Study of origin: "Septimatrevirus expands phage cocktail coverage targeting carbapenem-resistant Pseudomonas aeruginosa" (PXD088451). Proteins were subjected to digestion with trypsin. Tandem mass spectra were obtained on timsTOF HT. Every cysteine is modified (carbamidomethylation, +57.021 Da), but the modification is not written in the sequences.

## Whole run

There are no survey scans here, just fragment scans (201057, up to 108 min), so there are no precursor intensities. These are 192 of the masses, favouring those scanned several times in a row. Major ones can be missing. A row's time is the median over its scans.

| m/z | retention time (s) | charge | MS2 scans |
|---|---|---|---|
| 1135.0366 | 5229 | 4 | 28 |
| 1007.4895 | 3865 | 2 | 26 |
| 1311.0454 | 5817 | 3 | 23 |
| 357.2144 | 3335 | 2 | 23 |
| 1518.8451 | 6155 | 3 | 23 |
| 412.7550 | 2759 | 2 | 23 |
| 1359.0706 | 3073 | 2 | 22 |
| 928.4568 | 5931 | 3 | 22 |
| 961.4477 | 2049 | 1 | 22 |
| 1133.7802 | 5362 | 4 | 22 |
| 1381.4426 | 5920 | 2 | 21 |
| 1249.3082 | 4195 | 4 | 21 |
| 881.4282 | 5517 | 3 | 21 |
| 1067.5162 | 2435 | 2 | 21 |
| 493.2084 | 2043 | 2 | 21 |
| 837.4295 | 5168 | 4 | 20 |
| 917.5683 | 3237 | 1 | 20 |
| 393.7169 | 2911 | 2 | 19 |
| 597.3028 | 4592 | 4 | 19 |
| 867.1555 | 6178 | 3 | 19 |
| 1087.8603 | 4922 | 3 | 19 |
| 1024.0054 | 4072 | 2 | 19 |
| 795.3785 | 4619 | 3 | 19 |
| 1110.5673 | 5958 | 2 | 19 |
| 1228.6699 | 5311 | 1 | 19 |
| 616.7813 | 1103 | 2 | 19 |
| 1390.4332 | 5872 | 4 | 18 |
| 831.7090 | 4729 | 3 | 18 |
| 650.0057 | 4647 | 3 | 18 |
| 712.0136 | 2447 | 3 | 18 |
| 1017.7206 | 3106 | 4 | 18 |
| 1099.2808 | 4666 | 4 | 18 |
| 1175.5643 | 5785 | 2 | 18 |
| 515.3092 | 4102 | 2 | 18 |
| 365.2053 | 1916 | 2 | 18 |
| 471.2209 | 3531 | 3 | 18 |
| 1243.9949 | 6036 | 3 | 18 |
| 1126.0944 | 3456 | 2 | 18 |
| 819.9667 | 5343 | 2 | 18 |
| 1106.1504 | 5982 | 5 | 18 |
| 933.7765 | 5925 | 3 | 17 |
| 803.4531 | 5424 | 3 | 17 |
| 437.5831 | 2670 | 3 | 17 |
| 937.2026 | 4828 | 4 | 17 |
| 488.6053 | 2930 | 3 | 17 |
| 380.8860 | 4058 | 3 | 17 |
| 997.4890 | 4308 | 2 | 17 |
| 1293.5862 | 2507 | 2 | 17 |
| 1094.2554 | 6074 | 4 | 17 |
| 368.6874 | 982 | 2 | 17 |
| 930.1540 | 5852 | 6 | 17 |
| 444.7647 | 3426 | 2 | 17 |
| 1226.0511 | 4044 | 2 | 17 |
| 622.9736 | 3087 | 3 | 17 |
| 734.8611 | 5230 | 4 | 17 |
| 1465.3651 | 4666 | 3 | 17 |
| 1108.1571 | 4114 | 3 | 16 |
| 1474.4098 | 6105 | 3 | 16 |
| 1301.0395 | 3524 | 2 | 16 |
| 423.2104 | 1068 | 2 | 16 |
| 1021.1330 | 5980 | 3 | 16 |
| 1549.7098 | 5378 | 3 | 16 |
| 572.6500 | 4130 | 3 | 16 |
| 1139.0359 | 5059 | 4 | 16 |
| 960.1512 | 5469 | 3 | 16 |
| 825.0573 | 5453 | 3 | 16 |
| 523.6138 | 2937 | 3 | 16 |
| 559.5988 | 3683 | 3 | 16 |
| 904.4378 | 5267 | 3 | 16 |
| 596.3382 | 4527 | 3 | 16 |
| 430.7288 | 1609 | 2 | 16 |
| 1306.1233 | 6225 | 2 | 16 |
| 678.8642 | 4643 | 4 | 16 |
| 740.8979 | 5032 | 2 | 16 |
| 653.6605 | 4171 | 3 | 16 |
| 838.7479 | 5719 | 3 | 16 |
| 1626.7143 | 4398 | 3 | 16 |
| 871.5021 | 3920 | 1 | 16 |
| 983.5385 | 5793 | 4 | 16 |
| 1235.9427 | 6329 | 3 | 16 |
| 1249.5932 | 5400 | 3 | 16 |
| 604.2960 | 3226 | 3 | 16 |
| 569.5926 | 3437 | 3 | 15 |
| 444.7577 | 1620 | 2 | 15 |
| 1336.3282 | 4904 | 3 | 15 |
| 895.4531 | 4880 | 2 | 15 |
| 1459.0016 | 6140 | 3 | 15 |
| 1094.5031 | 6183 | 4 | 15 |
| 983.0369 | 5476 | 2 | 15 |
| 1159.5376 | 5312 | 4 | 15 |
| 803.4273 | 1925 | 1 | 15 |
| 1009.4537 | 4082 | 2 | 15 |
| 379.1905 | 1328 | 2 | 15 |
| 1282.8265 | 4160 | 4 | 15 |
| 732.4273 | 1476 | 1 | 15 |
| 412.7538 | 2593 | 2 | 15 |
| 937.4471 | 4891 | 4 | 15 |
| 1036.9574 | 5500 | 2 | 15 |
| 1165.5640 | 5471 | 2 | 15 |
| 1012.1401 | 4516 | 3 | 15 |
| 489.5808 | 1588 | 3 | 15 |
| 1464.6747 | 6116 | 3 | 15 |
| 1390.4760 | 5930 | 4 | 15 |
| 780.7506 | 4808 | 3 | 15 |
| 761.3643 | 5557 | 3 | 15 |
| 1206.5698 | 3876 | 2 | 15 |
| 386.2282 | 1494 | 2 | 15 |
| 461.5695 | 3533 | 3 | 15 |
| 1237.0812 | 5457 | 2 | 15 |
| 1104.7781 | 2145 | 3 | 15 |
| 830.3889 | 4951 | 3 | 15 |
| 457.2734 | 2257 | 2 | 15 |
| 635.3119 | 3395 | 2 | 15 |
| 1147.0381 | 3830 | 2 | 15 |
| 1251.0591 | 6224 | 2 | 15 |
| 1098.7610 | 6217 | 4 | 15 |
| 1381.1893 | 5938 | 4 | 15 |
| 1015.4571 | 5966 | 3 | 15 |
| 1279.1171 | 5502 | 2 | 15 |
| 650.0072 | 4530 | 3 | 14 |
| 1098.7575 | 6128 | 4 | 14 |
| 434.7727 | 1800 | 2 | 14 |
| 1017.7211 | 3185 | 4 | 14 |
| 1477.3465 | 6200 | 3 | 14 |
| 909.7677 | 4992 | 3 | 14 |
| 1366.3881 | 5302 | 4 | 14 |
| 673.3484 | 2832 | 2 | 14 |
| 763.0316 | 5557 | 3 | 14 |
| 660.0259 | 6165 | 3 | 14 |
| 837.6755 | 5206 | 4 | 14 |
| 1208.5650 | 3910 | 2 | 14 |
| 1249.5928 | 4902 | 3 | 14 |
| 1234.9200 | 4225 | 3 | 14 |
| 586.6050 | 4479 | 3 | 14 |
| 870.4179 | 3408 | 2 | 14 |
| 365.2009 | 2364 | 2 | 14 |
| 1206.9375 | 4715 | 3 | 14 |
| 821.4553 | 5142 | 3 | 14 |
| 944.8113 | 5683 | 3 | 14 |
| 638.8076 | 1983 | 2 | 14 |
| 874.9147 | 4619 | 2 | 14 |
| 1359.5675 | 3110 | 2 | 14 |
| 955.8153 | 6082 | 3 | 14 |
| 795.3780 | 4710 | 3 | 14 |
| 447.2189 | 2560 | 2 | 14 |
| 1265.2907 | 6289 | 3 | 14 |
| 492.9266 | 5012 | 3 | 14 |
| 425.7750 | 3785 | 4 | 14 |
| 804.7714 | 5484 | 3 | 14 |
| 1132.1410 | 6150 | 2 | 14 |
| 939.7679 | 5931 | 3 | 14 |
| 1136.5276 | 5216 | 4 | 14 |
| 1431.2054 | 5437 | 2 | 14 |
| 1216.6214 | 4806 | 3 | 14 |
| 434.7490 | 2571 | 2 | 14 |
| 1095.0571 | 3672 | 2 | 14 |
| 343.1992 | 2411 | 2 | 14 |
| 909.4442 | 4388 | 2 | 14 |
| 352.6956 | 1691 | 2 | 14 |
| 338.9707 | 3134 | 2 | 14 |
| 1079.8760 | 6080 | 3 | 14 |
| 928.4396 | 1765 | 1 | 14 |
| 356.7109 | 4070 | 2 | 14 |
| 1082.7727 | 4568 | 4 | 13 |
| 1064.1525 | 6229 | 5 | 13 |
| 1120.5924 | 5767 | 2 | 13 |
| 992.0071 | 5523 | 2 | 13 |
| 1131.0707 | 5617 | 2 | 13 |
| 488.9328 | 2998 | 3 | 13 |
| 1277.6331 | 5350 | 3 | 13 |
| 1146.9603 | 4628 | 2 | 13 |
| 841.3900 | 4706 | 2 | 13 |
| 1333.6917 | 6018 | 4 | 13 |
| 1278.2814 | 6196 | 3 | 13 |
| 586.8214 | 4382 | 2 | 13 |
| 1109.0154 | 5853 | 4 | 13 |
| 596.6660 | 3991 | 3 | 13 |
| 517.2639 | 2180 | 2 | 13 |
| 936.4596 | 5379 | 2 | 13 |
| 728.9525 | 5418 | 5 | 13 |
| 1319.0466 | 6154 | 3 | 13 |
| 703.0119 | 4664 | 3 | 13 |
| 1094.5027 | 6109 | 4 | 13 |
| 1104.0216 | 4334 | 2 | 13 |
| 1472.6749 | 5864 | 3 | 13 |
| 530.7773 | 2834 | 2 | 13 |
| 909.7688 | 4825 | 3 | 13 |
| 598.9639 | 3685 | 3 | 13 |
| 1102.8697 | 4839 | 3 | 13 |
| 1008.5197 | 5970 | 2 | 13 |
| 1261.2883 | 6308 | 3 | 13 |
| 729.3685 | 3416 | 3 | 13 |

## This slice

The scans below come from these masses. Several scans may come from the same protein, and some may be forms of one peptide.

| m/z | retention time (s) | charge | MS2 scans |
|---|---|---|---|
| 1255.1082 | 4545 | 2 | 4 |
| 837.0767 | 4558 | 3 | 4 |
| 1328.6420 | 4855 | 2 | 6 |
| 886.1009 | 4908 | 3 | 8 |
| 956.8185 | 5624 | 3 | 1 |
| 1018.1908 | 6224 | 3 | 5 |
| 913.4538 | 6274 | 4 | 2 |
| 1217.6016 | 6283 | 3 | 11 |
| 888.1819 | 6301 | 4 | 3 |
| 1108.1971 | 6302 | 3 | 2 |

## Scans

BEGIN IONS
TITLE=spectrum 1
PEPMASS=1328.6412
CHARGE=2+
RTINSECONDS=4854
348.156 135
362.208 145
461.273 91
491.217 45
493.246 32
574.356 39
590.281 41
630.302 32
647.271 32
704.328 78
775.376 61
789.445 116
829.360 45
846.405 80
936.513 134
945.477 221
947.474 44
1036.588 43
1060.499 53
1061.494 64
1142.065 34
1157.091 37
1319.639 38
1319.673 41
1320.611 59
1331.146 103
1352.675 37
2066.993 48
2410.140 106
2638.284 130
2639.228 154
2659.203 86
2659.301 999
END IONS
Ion assignments: b9 (945.477); y3 (362.208); y8 (936.513); y7 (789.445); y24 (2410.140); y4 (461.273); b8 (846.405); b6 (704.328); b10 iso1 (1061.494); b7 (775.376); b10 (1060.499); y21 (2066.993); b8-NH3 (829.360); b4 (491.217); b5 (590.281); y5 (574.356); precursor-H2O++ (1319.639)
Putative IDs: {"FVEDVNAAVDGSTDGGSVFSQLVQSK": 0.99}

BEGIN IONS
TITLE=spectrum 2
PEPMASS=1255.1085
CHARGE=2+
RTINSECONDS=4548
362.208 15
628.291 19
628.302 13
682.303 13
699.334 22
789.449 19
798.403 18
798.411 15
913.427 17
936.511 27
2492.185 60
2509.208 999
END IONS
Compared with scan 1, the neutral mass is about 147.07 Da lighter. The peaks in common include that scan's y3, y7 and y8. Shifted by that mass: scan 1's b8 to 699.334 (b7 here), b9 to 798.403 (b8 here), b10 to 913.427 (b9 here).
Ion assignments: precursor (2509.208); y8 (936.511); b7 (699.334); b6 (628.291); y7 (789.449); b8 (798.403); b9 (913.427); y3 (362.208); b7-NH3 (682.303)
Putative IDs: {"VEDVNAAVDGSTDGGSVFSQLVQSK": 0.90}

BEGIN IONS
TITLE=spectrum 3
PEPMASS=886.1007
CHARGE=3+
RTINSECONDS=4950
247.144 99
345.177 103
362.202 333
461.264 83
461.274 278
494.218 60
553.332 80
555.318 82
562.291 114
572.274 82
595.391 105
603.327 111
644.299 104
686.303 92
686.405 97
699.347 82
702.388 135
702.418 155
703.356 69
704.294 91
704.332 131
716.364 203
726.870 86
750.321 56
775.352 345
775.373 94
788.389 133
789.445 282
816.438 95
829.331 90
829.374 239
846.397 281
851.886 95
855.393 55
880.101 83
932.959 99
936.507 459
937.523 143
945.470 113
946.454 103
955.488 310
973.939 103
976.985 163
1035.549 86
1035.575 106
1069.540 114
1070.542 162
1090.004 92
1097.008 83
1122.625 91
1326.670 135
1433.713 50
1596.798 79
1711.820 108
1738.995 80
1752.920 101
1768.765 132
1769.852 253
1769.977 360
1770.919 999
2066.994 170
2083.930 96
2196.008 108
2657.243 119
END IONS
Same neutral mass as scan 1, in a different charge state, but 2 min later. Recurring here: scan 1's b6, b8, b9, y3, y4, y7, y8 and y21.
Ion assignments: y8 (936.507); b7 (775.352); y3 (362.202); y7 (789.445); b8 (846.397); y4 (461.274); b8-NH3 (829.374); y21 (2066.994); y20++ (976.985); y6 (702.418); b6 (704.332); b9 (945.470); b22 (2196.008); y17 (1711.820); y9 (1035.575); y3-NH3 (345.177); b2 (247.144); y19-NH3++ (932.959); b6-H2O (686.303); y10 (1122.625); y14++ (726.870); precursor-H2O+++ (880.101); b5-H2O (572.274); y16 (1596.798)
Putative IDs: {"FVEDVNAAVDGSTDGGSVFSQLVQSK": 0.99}

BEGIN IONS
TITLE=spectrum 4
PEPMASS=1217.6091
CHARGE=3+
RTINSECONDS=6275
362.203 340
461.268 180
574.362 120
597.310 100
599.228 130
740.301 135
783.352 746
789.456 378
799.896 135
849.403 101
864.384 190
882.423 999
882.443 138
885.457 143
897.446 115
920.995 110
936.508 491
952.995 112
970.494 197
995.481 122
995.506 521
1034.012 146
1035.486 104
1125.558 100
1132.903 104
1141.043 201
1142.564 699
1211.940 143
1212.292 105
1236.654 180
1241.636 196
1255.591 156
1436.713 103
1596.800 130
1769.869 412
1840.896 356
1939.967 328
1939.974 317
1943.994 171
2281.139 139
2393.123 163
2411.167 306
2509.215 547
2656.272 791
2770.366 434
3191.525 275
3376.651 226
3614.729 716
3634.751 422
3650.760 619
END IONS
Against scan 3, the neutral mass is about 994.53 Da heavier. Shared peaks include scan 3's y3, y4, y7, y8 and y16. Shifted by that mass: that scan's b7 to 1769.869 (b16 here), b8 to 1840.896 (b17 here), b9 to 1939.967 (b18 here).
Ion assignments: b8 (882.423); y26 (2656.272); b7 (783.352); b10 (1142.564); precursor (3650.760); y25 (2509.215); b9 (995.506); y8 (936.508); b16 (1769.869); y7 (789.456); b17 (1840.896); y3 (362.203); b18 (1939.967); y33-NH3 (3376.651); y23++ (1141.043); b11 (1241.636); y4 (461.268); y12 (1236.654); y24-NH3 (2393.123); y21++ (1034.012); precursor-NH3+++ (1211.940); y23 (2281.139); b5 (599.228); y16 (1596.800); y5 (574.362); y18-NH3++ (897.446); b10-NH3 (1125.558)
Putative IDs: {"QEPEDALVLFVEDVNAAVDGSTDGGSVFSQLVQSK": 0.99}

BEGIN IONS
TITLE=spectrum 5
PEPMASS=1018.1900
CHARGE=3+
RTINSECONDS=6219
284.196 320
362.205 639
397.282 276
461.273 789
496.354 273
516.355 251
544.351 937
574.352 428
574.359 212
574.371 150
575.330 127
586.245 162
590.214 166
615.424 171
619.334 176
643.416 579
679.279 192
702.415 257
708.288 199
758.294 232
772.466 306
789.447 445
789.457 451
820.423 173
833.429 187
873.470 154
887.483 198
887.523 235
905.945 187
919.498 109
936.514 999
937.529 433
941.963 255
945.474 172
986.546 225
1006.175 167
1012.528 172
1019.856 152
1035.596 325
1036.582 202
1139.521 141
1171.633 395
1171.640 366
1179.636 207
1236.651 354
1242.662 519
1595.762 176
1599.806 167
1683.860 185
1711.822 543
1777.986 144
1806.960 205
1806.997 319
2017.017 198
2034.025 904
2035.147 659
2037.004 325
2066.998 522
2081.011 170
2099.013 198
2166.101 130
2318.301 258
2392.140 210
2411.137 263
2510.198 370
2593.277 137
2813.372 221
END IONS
Against scan 3, this peptide measures about 396.27 Da heavier. Shared peaks include scan 3's y3, y4, y6, y7, y8, y9, y17 and y21. Shifted by that mass: that scan's b2 to 643.416 (b6 here), b7 to 1171.633 (b11 here), b8 to 1242.662 (b12 here).
Ion assignments: y8 (936.514); b5 (544.351); y4 (461.273); y3 (362.205); b6 (643.416); y17 (1711.822); y21 (2066.998); b12 (1242.662); y7 (789.447); b11 (1171.633); y12 (1236.651); y9 (1035.596); b3 (284.196); b7 (772.466); b4 (397.282); y6 (702.415); a5 (516.355); b9 (986.546); y5 (574.359); y24-H2O (2392.140); y11 (1179.636); b8 (887.483); b22-H2O (2099.013); y18++ (905.945); b17-H2O (1683.860); precursor-NH3+++ (1012.528); a6 (615.424); y22 (2166.101); y8-NH3 (919.498)
Putative IDs: {"ALVLFVEDVNAAVDGSTDGGSVFSQLVQSK": 0.99}

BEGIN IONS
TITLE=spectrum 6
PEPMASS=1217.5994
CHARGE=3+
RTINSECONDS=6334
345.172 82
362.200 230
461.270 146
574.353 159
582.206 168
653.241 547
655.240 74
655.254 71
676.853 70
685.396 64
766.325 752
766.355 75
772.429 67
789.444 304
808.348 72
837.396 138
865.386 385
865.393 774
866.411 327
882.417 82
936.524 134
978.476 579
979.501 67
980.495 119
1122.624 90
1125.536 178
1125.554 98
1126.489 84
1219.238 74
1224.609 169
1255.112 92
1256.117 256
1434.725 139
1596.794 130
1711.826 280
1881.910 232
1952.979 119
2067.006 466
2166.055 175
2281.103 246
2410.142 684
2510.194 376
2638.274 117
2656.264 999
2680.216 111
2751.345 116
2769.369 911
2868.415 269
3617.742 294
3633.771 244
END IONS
The same precursor as scan 4. The peaks in common include scan 4's y3, y4, y5, y7, y8, y16, y23 and y26.
Ion assignments: y26 (2656.264); y27 (2769.369); b8-NH3 (865.393); b7-NH3 (766.325); y24 (2410.142); b9-NH3 (978.476); b6-NH3 (653.241); y21 (2067.006); y7 (789.444); y17 (1711.826); y28 (2868.415); y23 (2281.103); y19 (1881.910); y3 (362.200); y22 (2166.055); b11-NH3 (1224.609); b5-NH3 (582.206); y5 (574.353); y4 (461.270); y28++ (1434.725); y8 (936.524); y16 (1596.794); y20 (1952.979); y26-H2O (2638.274); y27-H2O (2751.345); b10-NH3 (1125.554); y25++ (1255.112); y10 (1122.624); b8 (882.417); y3-NH3 (345.172); y7-NH3 (772.429); y6-NH3 (685.396)
Putative IDs: {"QEPEDALVLFVEDVNAAVDGSTDGGSVFSQLVQSK": 0.99}

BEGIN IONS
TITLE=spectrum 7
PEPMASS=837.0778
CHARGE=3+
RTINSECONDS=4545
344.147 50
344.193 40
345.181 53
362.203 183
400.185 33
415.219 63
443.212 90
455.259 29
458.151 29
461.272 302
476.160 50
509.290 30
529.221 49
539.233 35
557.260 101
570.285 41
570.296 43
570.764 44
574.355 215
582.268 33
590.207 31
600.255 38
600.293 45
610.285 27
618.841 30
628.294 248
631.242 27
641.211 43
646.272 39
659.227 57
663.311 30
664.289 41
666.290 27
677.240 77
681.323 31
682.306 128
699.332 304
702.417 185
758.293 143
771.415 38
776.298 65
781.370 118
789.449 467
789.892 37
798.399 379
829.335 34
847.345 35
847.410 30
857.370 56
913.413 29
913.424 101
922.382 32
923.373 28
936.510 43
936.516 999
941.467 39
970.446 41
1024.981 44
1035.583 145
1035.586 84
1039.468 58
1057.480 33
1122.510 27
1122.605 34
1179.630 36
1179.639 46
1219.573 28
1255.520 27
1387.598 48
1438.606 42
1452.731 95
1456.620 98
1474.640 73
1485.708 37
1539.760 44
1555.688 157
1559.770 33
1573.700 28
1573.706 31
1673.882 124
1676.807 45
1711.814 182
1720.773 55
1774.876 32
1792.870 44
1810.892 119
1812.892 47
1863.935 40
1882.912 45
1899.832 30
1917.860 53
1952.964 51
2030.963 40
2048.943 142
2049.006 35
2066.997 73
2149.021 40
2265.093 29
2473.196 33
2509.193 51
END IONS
The same neutral mass as scan 2, in a different charge state and at about the same time. Shared peaks include that scan's b6, b7, b8, b9, y3, y7 and y8.
Ion assignments: y8 (936.516); y7 (789.449); b8 (798.399); b7 (699.332); y4 (461.272); b6 (628.294); y5 (574.355); y6 (702.417); y3 (362.203); y17 (1711.814); b17-H2O (1555.688); y9 (1035.583); b21 (2048.943); b7-NH3 (682.306); y18 (1810.892); b8-NH3 (781.370); b9 (913.424); b5 (557.260); b16-H2O (1456.620); y14 (1452.731); b4 (443.212); b16 (1474.640); y21 (2066.997); a4 (415.219); b11-H2O (1039.468); b18 (1720.773); b20-H2O (1917.860); y3-NH3 (345.181); precursor (2509.193); y20 (1952.964); b3 (344.147); b15 (1387.598); y11 (1179.639); y15 (1539.760); y18-H2O (1792.870); b10 (970.446); y22-NH3 (2149.021); y3-H2O (344.193); y19++ (941.467); y16-H2O++ (789.892); y21-H2O (2049.006); y10 (1122.605); internal-DVNA (400.185); b11 (1057.480); b7-H2O (681.323); y12++ (618.841); y17-H2O++ (847.410); y9-H2O++ (509.290); b17 (1573.700); b6-H2O (610.285)
Putative IDs: {"VEDVNAAVDGSTDGGSVFSQLVQSK": 0.99}

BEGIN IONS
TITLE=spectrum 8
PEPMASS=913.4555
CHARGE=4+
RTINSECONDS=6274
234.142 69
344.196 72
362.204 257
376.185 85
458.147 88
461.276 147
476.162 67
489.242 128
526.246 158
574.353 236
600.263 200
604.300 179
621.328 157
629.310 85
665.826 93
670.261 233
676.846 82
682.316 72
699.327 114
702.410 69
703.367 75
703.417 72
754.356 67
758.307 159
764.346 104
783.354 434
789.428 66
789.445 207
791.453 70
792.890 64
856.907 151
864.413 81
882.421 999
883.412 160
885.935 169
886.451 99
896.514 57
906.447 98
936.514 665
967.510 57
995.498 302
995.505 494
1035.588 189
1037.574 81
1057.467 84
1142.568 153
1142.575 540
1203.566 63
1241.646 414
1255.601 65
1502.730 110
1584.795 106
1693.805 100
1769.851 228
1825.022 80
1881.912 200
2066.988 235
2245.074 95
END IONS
Same neutral mass as scan 4, in a different charge state and at about the same time. The peaks in common include that scan's b10, b11, b16, y3, y4, y5, y7 and y8.
Ion assignments: b8 (882.421); y8 (936.514); b10 (1142.575); b9 (995.505); b7 (783.354); b11 (1241.646); y3 (362.204); y5 (574.353); y21 (2066.988); b6 (670.261); b16 (1769.851); y7 (789.445); y19 (1881.912); y9 (1035.588); y4 (461.276); b14 (1584.795); y17-H2O (1693.805); internal-FVE (376.185); b8-H2O (864.413); y3-H2O (344.196); y2 (234.142); y6 (702.410); a9 (967.510)
Putative IDs: {"QEPEDALVLFVEDVNAAVDGSTDGGSVFSQLVQSK": 0.90}

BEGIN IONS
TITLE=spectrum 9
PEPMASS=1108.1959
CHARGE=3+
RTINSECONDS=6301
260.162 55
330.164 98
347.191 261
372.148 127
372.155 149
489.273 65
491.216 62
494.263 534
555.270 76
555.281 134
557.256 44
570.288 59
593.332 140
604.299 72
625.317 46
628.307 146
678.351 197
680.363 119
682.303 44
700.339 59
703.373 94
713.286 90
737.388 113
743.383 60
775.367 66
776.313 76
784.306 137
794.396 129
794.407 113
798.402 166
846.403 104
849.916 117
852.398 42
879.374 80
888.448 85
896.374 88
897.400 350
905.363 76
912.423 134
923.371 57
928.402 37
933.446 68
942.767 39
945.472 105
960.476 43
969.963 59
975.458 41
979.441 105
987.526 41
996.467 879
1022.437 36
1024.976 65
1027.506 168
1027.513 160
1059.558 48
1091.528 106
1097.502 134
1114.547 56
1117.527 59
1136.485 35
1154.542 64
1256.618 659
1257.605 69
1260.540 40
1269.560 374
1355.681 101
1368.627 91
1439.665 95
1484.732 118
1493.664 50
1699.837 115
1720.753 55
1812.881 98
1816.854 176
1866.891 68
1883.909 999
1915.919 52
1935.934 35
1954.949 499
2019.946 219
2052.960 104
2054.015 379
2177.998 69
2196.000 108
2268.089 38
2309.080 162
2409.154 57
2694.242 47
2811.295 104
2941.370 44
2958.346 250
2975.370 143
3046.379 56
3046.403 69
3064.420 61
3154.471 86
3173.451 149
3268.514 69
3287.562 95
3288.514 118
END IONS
Ion assignments: b17 (1883.909); b9 (996.467); b11 (1256.618); y4 (494.263); b18 (1954.949); b19 (2054.015); y13 (1269.560); b8 (897.400); y3 (347.191); b29-H2O (2958.346); y23-H2O (2309.080); b3 (372.155); b31-H2O (3173.451); y5 (593.332); b7 (784.306); y11 (1097.502); y6 (680.363); b13 (1484.732); y8 (794.407); y7 (737.388); y22-H2O (2196.000); b10-H2O (1091.528); b9-NH3 (979.441); b28-H2O (2811.295); b12 (1355.681); y3-NH3 (330.164); b16 (1812.881); y15 (1439.665); y14 (1368.627); b6 (713.286); b8-H2O (879.374); b17-NH3 (1866.891); internal-LFVE (489.273); y12 (1154.542); internal-FVED (491.216); y24-NH3 (2409.154); b30-NH3 (3046.379); y2 (260.162); y16-NH3 (1493.664)
Putative IDs: {"NQEPEDALVLFVEDVNAAVDGSTDGGSVFSQL": 0.99}

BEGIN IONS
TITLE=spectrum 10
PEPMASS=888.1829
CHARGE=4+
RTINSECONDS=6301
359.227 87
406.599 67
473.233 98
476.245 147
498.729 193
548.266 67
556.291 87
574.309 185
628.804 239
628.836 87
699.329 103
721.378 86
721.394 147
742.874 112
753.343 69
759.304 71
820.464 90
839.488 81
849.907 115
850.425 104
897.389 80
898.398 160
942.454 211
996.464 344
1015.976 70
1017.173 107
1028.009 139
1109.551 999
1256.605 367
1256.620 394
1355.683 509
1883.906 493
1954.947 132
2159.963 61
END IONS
Relative to scan 9, the neutral mass is about 227.14 Da heavier. Recurring here: scan 9's b8, b9, b11, b12, b17 and b18. Shifted by that mass: scan 9's y4 to 721.394 (y6 here), y5 to 820.464 (y7 here).
Ion assignments: b10 (1109.551); b12 (1355.683); b17 (1883.906); b11 (1256.620); b9 (996.464); y5 (574.309); y6 (721.394); b18 (1954.947); y7 (820.464); y3 (359.227); b8 (897.389)
Putative IDs: {"NQEPEDALVLFVEDVNAAVDGSTDGGSVFSQLVQ": 0.90}

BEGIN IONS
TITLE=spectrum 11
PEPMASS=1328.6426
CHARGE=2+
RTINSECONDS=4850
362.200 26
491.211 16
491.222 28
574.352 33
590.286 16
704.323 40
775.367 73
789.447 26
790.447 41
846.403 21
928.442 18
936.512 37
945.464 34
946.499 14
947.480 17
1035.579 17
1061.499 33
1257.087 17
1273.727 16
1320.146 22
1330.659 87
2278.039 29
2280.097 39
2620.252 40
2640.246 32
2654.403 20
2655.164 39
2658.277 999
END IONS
The same precursor as scan 1 and at about the same time. The peaks in common include that scan's b6, b7, b8, b9, y3, y5, y7 and y8.
Ion assignments: b7 (775.367); b6 (704.323); y8 (936.512); b9 (945.464); y5 (574.352); b23-NH3 (2278.039); y3 (362.200); y7 (789.447); precursor-NH3++ (1320.146); b8 (846.403); b9-NH3 (928.442); y9 (1035.579); b4 (491.211); b5 (590.286)
Putative IDs: {"FVEDVNAAVDGSTDGGSVFSQLVQSK": 0.90}

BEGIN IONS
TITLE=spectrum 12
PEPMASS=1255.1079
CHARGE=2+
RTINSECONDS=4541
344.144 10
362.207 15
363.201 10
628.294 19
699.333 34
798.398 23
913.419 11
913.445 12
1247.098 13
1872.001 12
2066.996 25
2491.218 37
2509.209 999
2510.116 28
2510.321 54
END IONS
Same precursor as scan 2 and at about the same time. The peaks in common include scan 2's b6, b7, b8, b9 and y3.
Ion assignments: precursor (2509.209); b7 (699.333); y21 (2066.996); b8 (798.398); b6 (628.294); y3 (362.207); b9 (913.419); b3 (344.144)
Putative IDs: {"VEDVNAAVDGSTDGGSVFSQLVQSK": 0.90}

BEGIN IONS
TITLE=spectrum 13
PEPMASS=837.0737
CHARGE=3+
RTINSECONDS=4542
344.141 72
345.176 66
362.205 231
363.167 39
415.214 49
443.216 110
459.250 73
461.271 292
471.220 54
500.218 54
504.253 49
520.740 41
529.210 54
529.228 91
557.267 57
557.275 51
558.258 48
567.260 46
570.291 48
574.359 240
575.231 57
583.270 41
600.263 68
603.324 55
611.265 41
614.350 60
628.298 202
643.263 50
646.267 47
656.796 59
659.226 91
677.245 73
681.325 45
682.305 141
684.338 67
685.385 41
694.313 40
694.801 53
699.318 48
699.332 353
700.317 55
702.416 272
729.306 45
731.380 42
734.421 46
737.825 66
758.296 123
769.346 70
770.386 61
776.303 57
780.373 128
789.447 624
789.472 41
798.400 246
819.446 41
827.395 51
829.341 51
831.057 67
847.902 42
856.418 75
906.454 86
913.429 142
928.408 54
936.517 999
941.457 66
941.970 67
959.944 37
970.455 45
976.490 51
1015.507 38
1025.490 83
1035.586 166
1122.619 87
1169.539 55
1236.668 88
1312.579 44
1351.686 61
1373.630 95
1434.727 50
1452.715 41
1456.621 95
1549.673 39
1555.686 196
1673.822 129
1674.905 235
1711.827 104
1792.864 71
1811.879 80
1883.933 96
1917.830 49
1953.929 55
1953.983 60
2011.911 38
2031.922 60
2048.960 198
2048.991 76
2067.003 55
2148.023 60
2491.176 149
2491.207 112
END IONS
The same neutral mass as scan 12, in a different charge state and at about the same time. The peaks in common include scan 12's b3, b6, b7, b8, b9, y3 and y21.
Ion assignments: y8 (936.517); y7 (789.447); b7 (699.332); y4 (461.271); y6 (702.416); b8 (798.400); y5 (574.359); y3 (362.205); b6 (628.298); b21 (2048.960); b17-H2O (1555.686); y9 (1035.586); b9 (913.429); b7-NH3 (682.305); b4 (443.216); y17 (1711.827); b16-H2O (1456.621); y12 (1236.668); y10 (1122.619); y21-NH3++ (1025.490); y21-H2O (2048.991); y17++ (856.418); b3 (344.141); y18-H2O (1792.864); precursor-H2O+++ (831.057); y3-NH3 (345.176); y19++ (941.457); y15++ (770.386); y13 (1351.686); b22 (2148.023); b21-NH3 (2031.922); b5 (557.267); y21 (2067.003); y14-H2O (1434.727); b20-H2O (1917.830); b7-H2O (681.325); b10 (970.455); b14-H2O (1312.579); y17-NH3++ (847.902); y14 (1452.715); y6-NH3 (685.385); b6-NH3 (611.265); internal-FSQ (363.167)
Putative IDs: {"VEDVNAAVDGSTDGGSVFSQLVQSK": 0.99}

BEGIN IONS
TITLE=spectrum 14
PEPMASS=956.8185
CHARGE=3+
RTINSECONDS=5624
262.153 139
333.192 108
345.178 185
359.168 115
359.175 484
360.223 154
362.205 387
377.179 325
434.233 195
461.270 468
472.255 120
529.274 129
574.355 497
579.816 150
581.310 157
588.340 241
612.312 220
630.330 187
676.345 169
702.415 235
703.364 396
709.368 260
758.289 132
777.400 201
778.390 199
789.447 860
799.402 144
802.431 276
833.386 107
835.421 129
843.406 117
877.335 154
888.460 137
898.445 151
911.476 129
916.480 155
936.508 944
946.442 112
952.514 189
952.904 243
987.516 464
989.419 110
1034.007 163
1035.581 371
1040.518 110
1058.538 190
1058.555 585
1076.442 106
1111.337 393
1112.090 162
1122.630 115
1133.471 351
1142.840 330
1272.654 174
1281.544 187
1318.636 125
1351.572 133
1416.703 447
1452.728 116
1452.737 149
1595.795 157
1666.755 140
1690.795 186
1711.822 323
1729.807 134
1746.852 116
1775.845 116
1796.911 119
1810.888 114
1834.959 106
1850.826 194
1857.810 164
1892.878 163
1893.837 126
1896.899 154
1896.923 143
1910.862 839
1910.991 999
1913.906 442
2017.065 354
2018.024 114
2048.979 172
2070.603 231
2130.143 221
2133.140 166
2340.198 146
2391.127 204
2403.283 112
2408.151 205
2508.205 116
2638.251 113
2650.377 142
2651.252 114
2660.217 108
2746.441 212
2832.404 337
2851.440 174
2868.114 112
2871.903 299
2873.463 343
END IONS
Against scan 5, this peptide measures about 184.11 Da lighter. The peaks in common include that scan's y3, y4, y5, y6, y7, y8, y9 and y17. Shifted by that mass: that scan's b7 to 588.340 (b5 here), b8 to 703.364 (b6 here), b9 to 802.431 (b7 here), b11 to 987.516 (b9 here), b12 to 1058.555 (b10 here).
Ion assignments: y8 (936.508); y7 (789.447); b10 (1058.555); y5 (574.355); y4 (461.270); b9 (987.516); b14 (1416.703); b6 (703.364); y3 (362.205); y9 (1035.581); y17 (1711.822); b7 (802.431); b5 (588.340); y6 (702.415); b24 (2408.151); b24-NH3 (2391.127); y3-NH3 (345.178); b12 (1272.654); y21-H2O (2048.979); y13++ (676.345); y21++ (1034.007); y11-H2O++ (581.310); b8 (916.480); b3 (360.223); y14 (1452.737); b18-NH3 (1729.807); b18 (1746.852); y10 (1122.630); y18 (1810.888); y26-H2O (2638.251)
Putative IDs: {"VLFVEDVNAAVDGSTDGGSVFSQLVQSK": 0.99}

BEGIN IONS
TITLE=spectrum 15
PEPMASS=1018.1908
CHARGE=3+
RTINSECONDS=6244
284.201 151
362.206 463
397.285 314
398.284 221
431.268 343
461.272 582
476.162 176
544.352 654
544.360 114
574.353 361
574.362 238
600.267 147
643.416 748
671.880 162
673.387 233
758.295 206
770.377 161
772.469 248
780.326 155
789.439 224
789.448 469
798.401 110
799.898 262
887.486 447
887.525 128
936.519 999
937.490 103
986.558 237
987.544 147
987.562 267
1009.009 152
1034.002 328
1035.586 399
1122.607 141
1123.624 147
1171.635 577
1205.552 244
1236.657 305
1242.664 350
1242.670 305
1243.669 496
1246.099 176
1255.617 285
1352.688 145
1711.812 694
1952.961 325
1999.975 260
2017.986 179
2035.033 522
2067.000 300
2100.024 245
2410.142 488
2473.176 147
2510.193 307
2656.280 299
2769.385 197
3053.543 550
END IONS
The same precursor as scan 5 and at about the same time. Recurring here: that scan's y4, y5, y7, y8, y9, y12, y17 and y21.
Ion assignments: y8 (936.519); b6 (643.416); y17 (1711.812); b5 (544.352); y4 (461.272); b11 (1171.635); y24 (2410.142); y7 (789.448); y3 (362.206); b8 (887.486); y9 (1035.586); y5 (574.353); y21++ (1034.002); y20 (1952.961); b4 (397.285); y12 (1236.657); b12 (1242.670); y21 (2067.000); y26 (2656.280); b9 iso1 (987.562); b21-H2O (1999.975); b7 (772.469); b22-NH3 (2100.024); y24++ (1205.552); b9 (986.558); y27 (2769.385); b21 (2017.986); y25-H2O++ (1246.099); y15++ (770.377); b3 (284.201); y10 (1122.607)
Putative IDs: {"ALVLFVEDVNAAVDGSTDGGSVFSQLVQSK": 0.99}

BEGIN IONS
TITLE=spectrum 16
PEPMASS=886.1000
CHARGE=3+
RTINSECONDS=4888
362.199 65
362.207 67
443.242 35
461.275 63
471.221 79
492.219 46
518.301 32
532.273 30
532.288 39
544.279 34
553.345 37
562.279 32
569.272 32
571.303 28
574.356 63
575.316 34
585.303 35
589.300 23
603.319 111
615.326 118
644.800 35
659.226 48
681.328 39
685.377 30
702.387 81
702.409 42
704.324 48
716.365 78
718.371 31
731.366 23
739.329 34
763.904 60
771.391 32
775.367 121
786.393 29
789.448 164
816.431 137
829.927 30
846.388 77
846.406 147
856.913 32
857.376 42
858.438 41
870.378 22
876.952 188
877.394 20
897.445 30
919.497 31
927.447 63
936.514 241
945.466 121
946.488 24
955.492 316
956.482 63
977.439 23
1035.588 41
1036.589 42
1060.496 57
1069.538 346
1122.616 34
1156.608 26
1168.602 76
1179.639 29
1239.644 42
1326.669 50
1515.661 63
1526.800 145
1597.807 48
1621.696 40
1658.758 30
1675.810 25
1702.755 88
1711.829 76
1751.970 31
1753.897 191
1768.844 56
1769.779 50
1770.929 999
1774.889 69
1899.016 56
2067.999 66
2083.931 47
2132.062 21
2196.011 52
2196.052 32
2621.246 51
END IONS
Same precursor as scan 3. The peaks in common include that scan's y3, y4, y6, y7, y8, y9, y10 and y17.
Ion assignments: y8 (936.514); y7 (789.448); b8 (846.406); b7 (775.367); b9 (945.466); b18-H2O (1702.755); y17 (1711.829); y3 (362.207); y5 (574.356); b9-H2O (927.447); y4 (461.275); b10 (1060.496); b22 (2196.011); b6 (704.324); y6 (702.409); y9 iso1 (1036.589); y9 (1035.588); b17 (1621.696); y10 (1122.616); y9++ (518.301); y14-NH3++ (718.371); y8-NH3 (919.497); y18-NH3++ (897.445); y6-NH3 (685.377); y11 (1179.639)
Putative IDs: {"FVEDVNAAVDGSTDGGSVFSQLVQSK": 0.99}

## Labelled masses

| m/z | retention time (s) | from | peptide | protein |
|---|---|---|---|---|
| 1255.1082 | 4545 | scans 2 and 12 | VEDVNAAVDGSTDGGSVFSQLVQSK | Capsid and scaffold protein (A0A6M4B771) |
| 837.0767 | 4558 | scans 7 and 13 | VEDVNAAVDGSTDGGSVFSQLVQSK | Capsid and scaffold protein (A0A6M4B771) |
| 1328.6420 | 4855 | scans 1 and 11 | FVEDVNAAVDGSTDGGSVFSQLVQSK | Capsid and scaffold protein (A0A6M4B771) |
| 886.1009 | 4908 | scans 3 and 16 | FVEDVNAAVDGSTDGGSVFSQLVQSK | Capsid and scaffold protein (A0A6M4B771) |
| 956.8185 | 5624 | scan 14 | VLFVEDVNAAVDGSTDGGSVFSQLVQSK | Capsid and scaffold protein (A0A6M4B771) |
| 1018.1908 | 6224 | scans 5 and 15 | ALVLFVEDVNAAVDGSTDGGSVFSQLVQSK | Capsid and scaffold protein (A0A6M4B771) |
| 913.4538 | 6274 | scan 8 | QEPEDALVLFVEDVNAAVDGSTDGGSVFSQLVQSK | Capsid and scaffold protein (A0A6M4B771) |
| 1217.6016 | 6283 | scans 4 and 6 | QEPEDALVLFVEDVNAAVDGSTDGGSVFSQLVQSK | Capsid and scaffold protein (A0A6M4B771) |
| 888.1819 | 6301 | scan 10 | NQEPEDALVLFVEDVNAAVDGSTDGGSVFSQLVQ | Capsid and scaffold protein (A0A6M4B771) |
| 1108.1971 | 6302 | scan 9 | NQEPEDALVLFVEDVNAAVDGSTDGGSVFSQL | Capsid and scaffold protein (A0A6M4B771) |

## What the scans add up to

- Scans 1, 2, 3, 4, 5, 6, 7, 8, 9, 10, 11, 12, 13, 14, 15 and 16: 7 peptides of Capsid and scaffold protein (A0A6M4B771, Pseudomonas phage Epa15). These scans cover residues 309-344 of its 382 residues.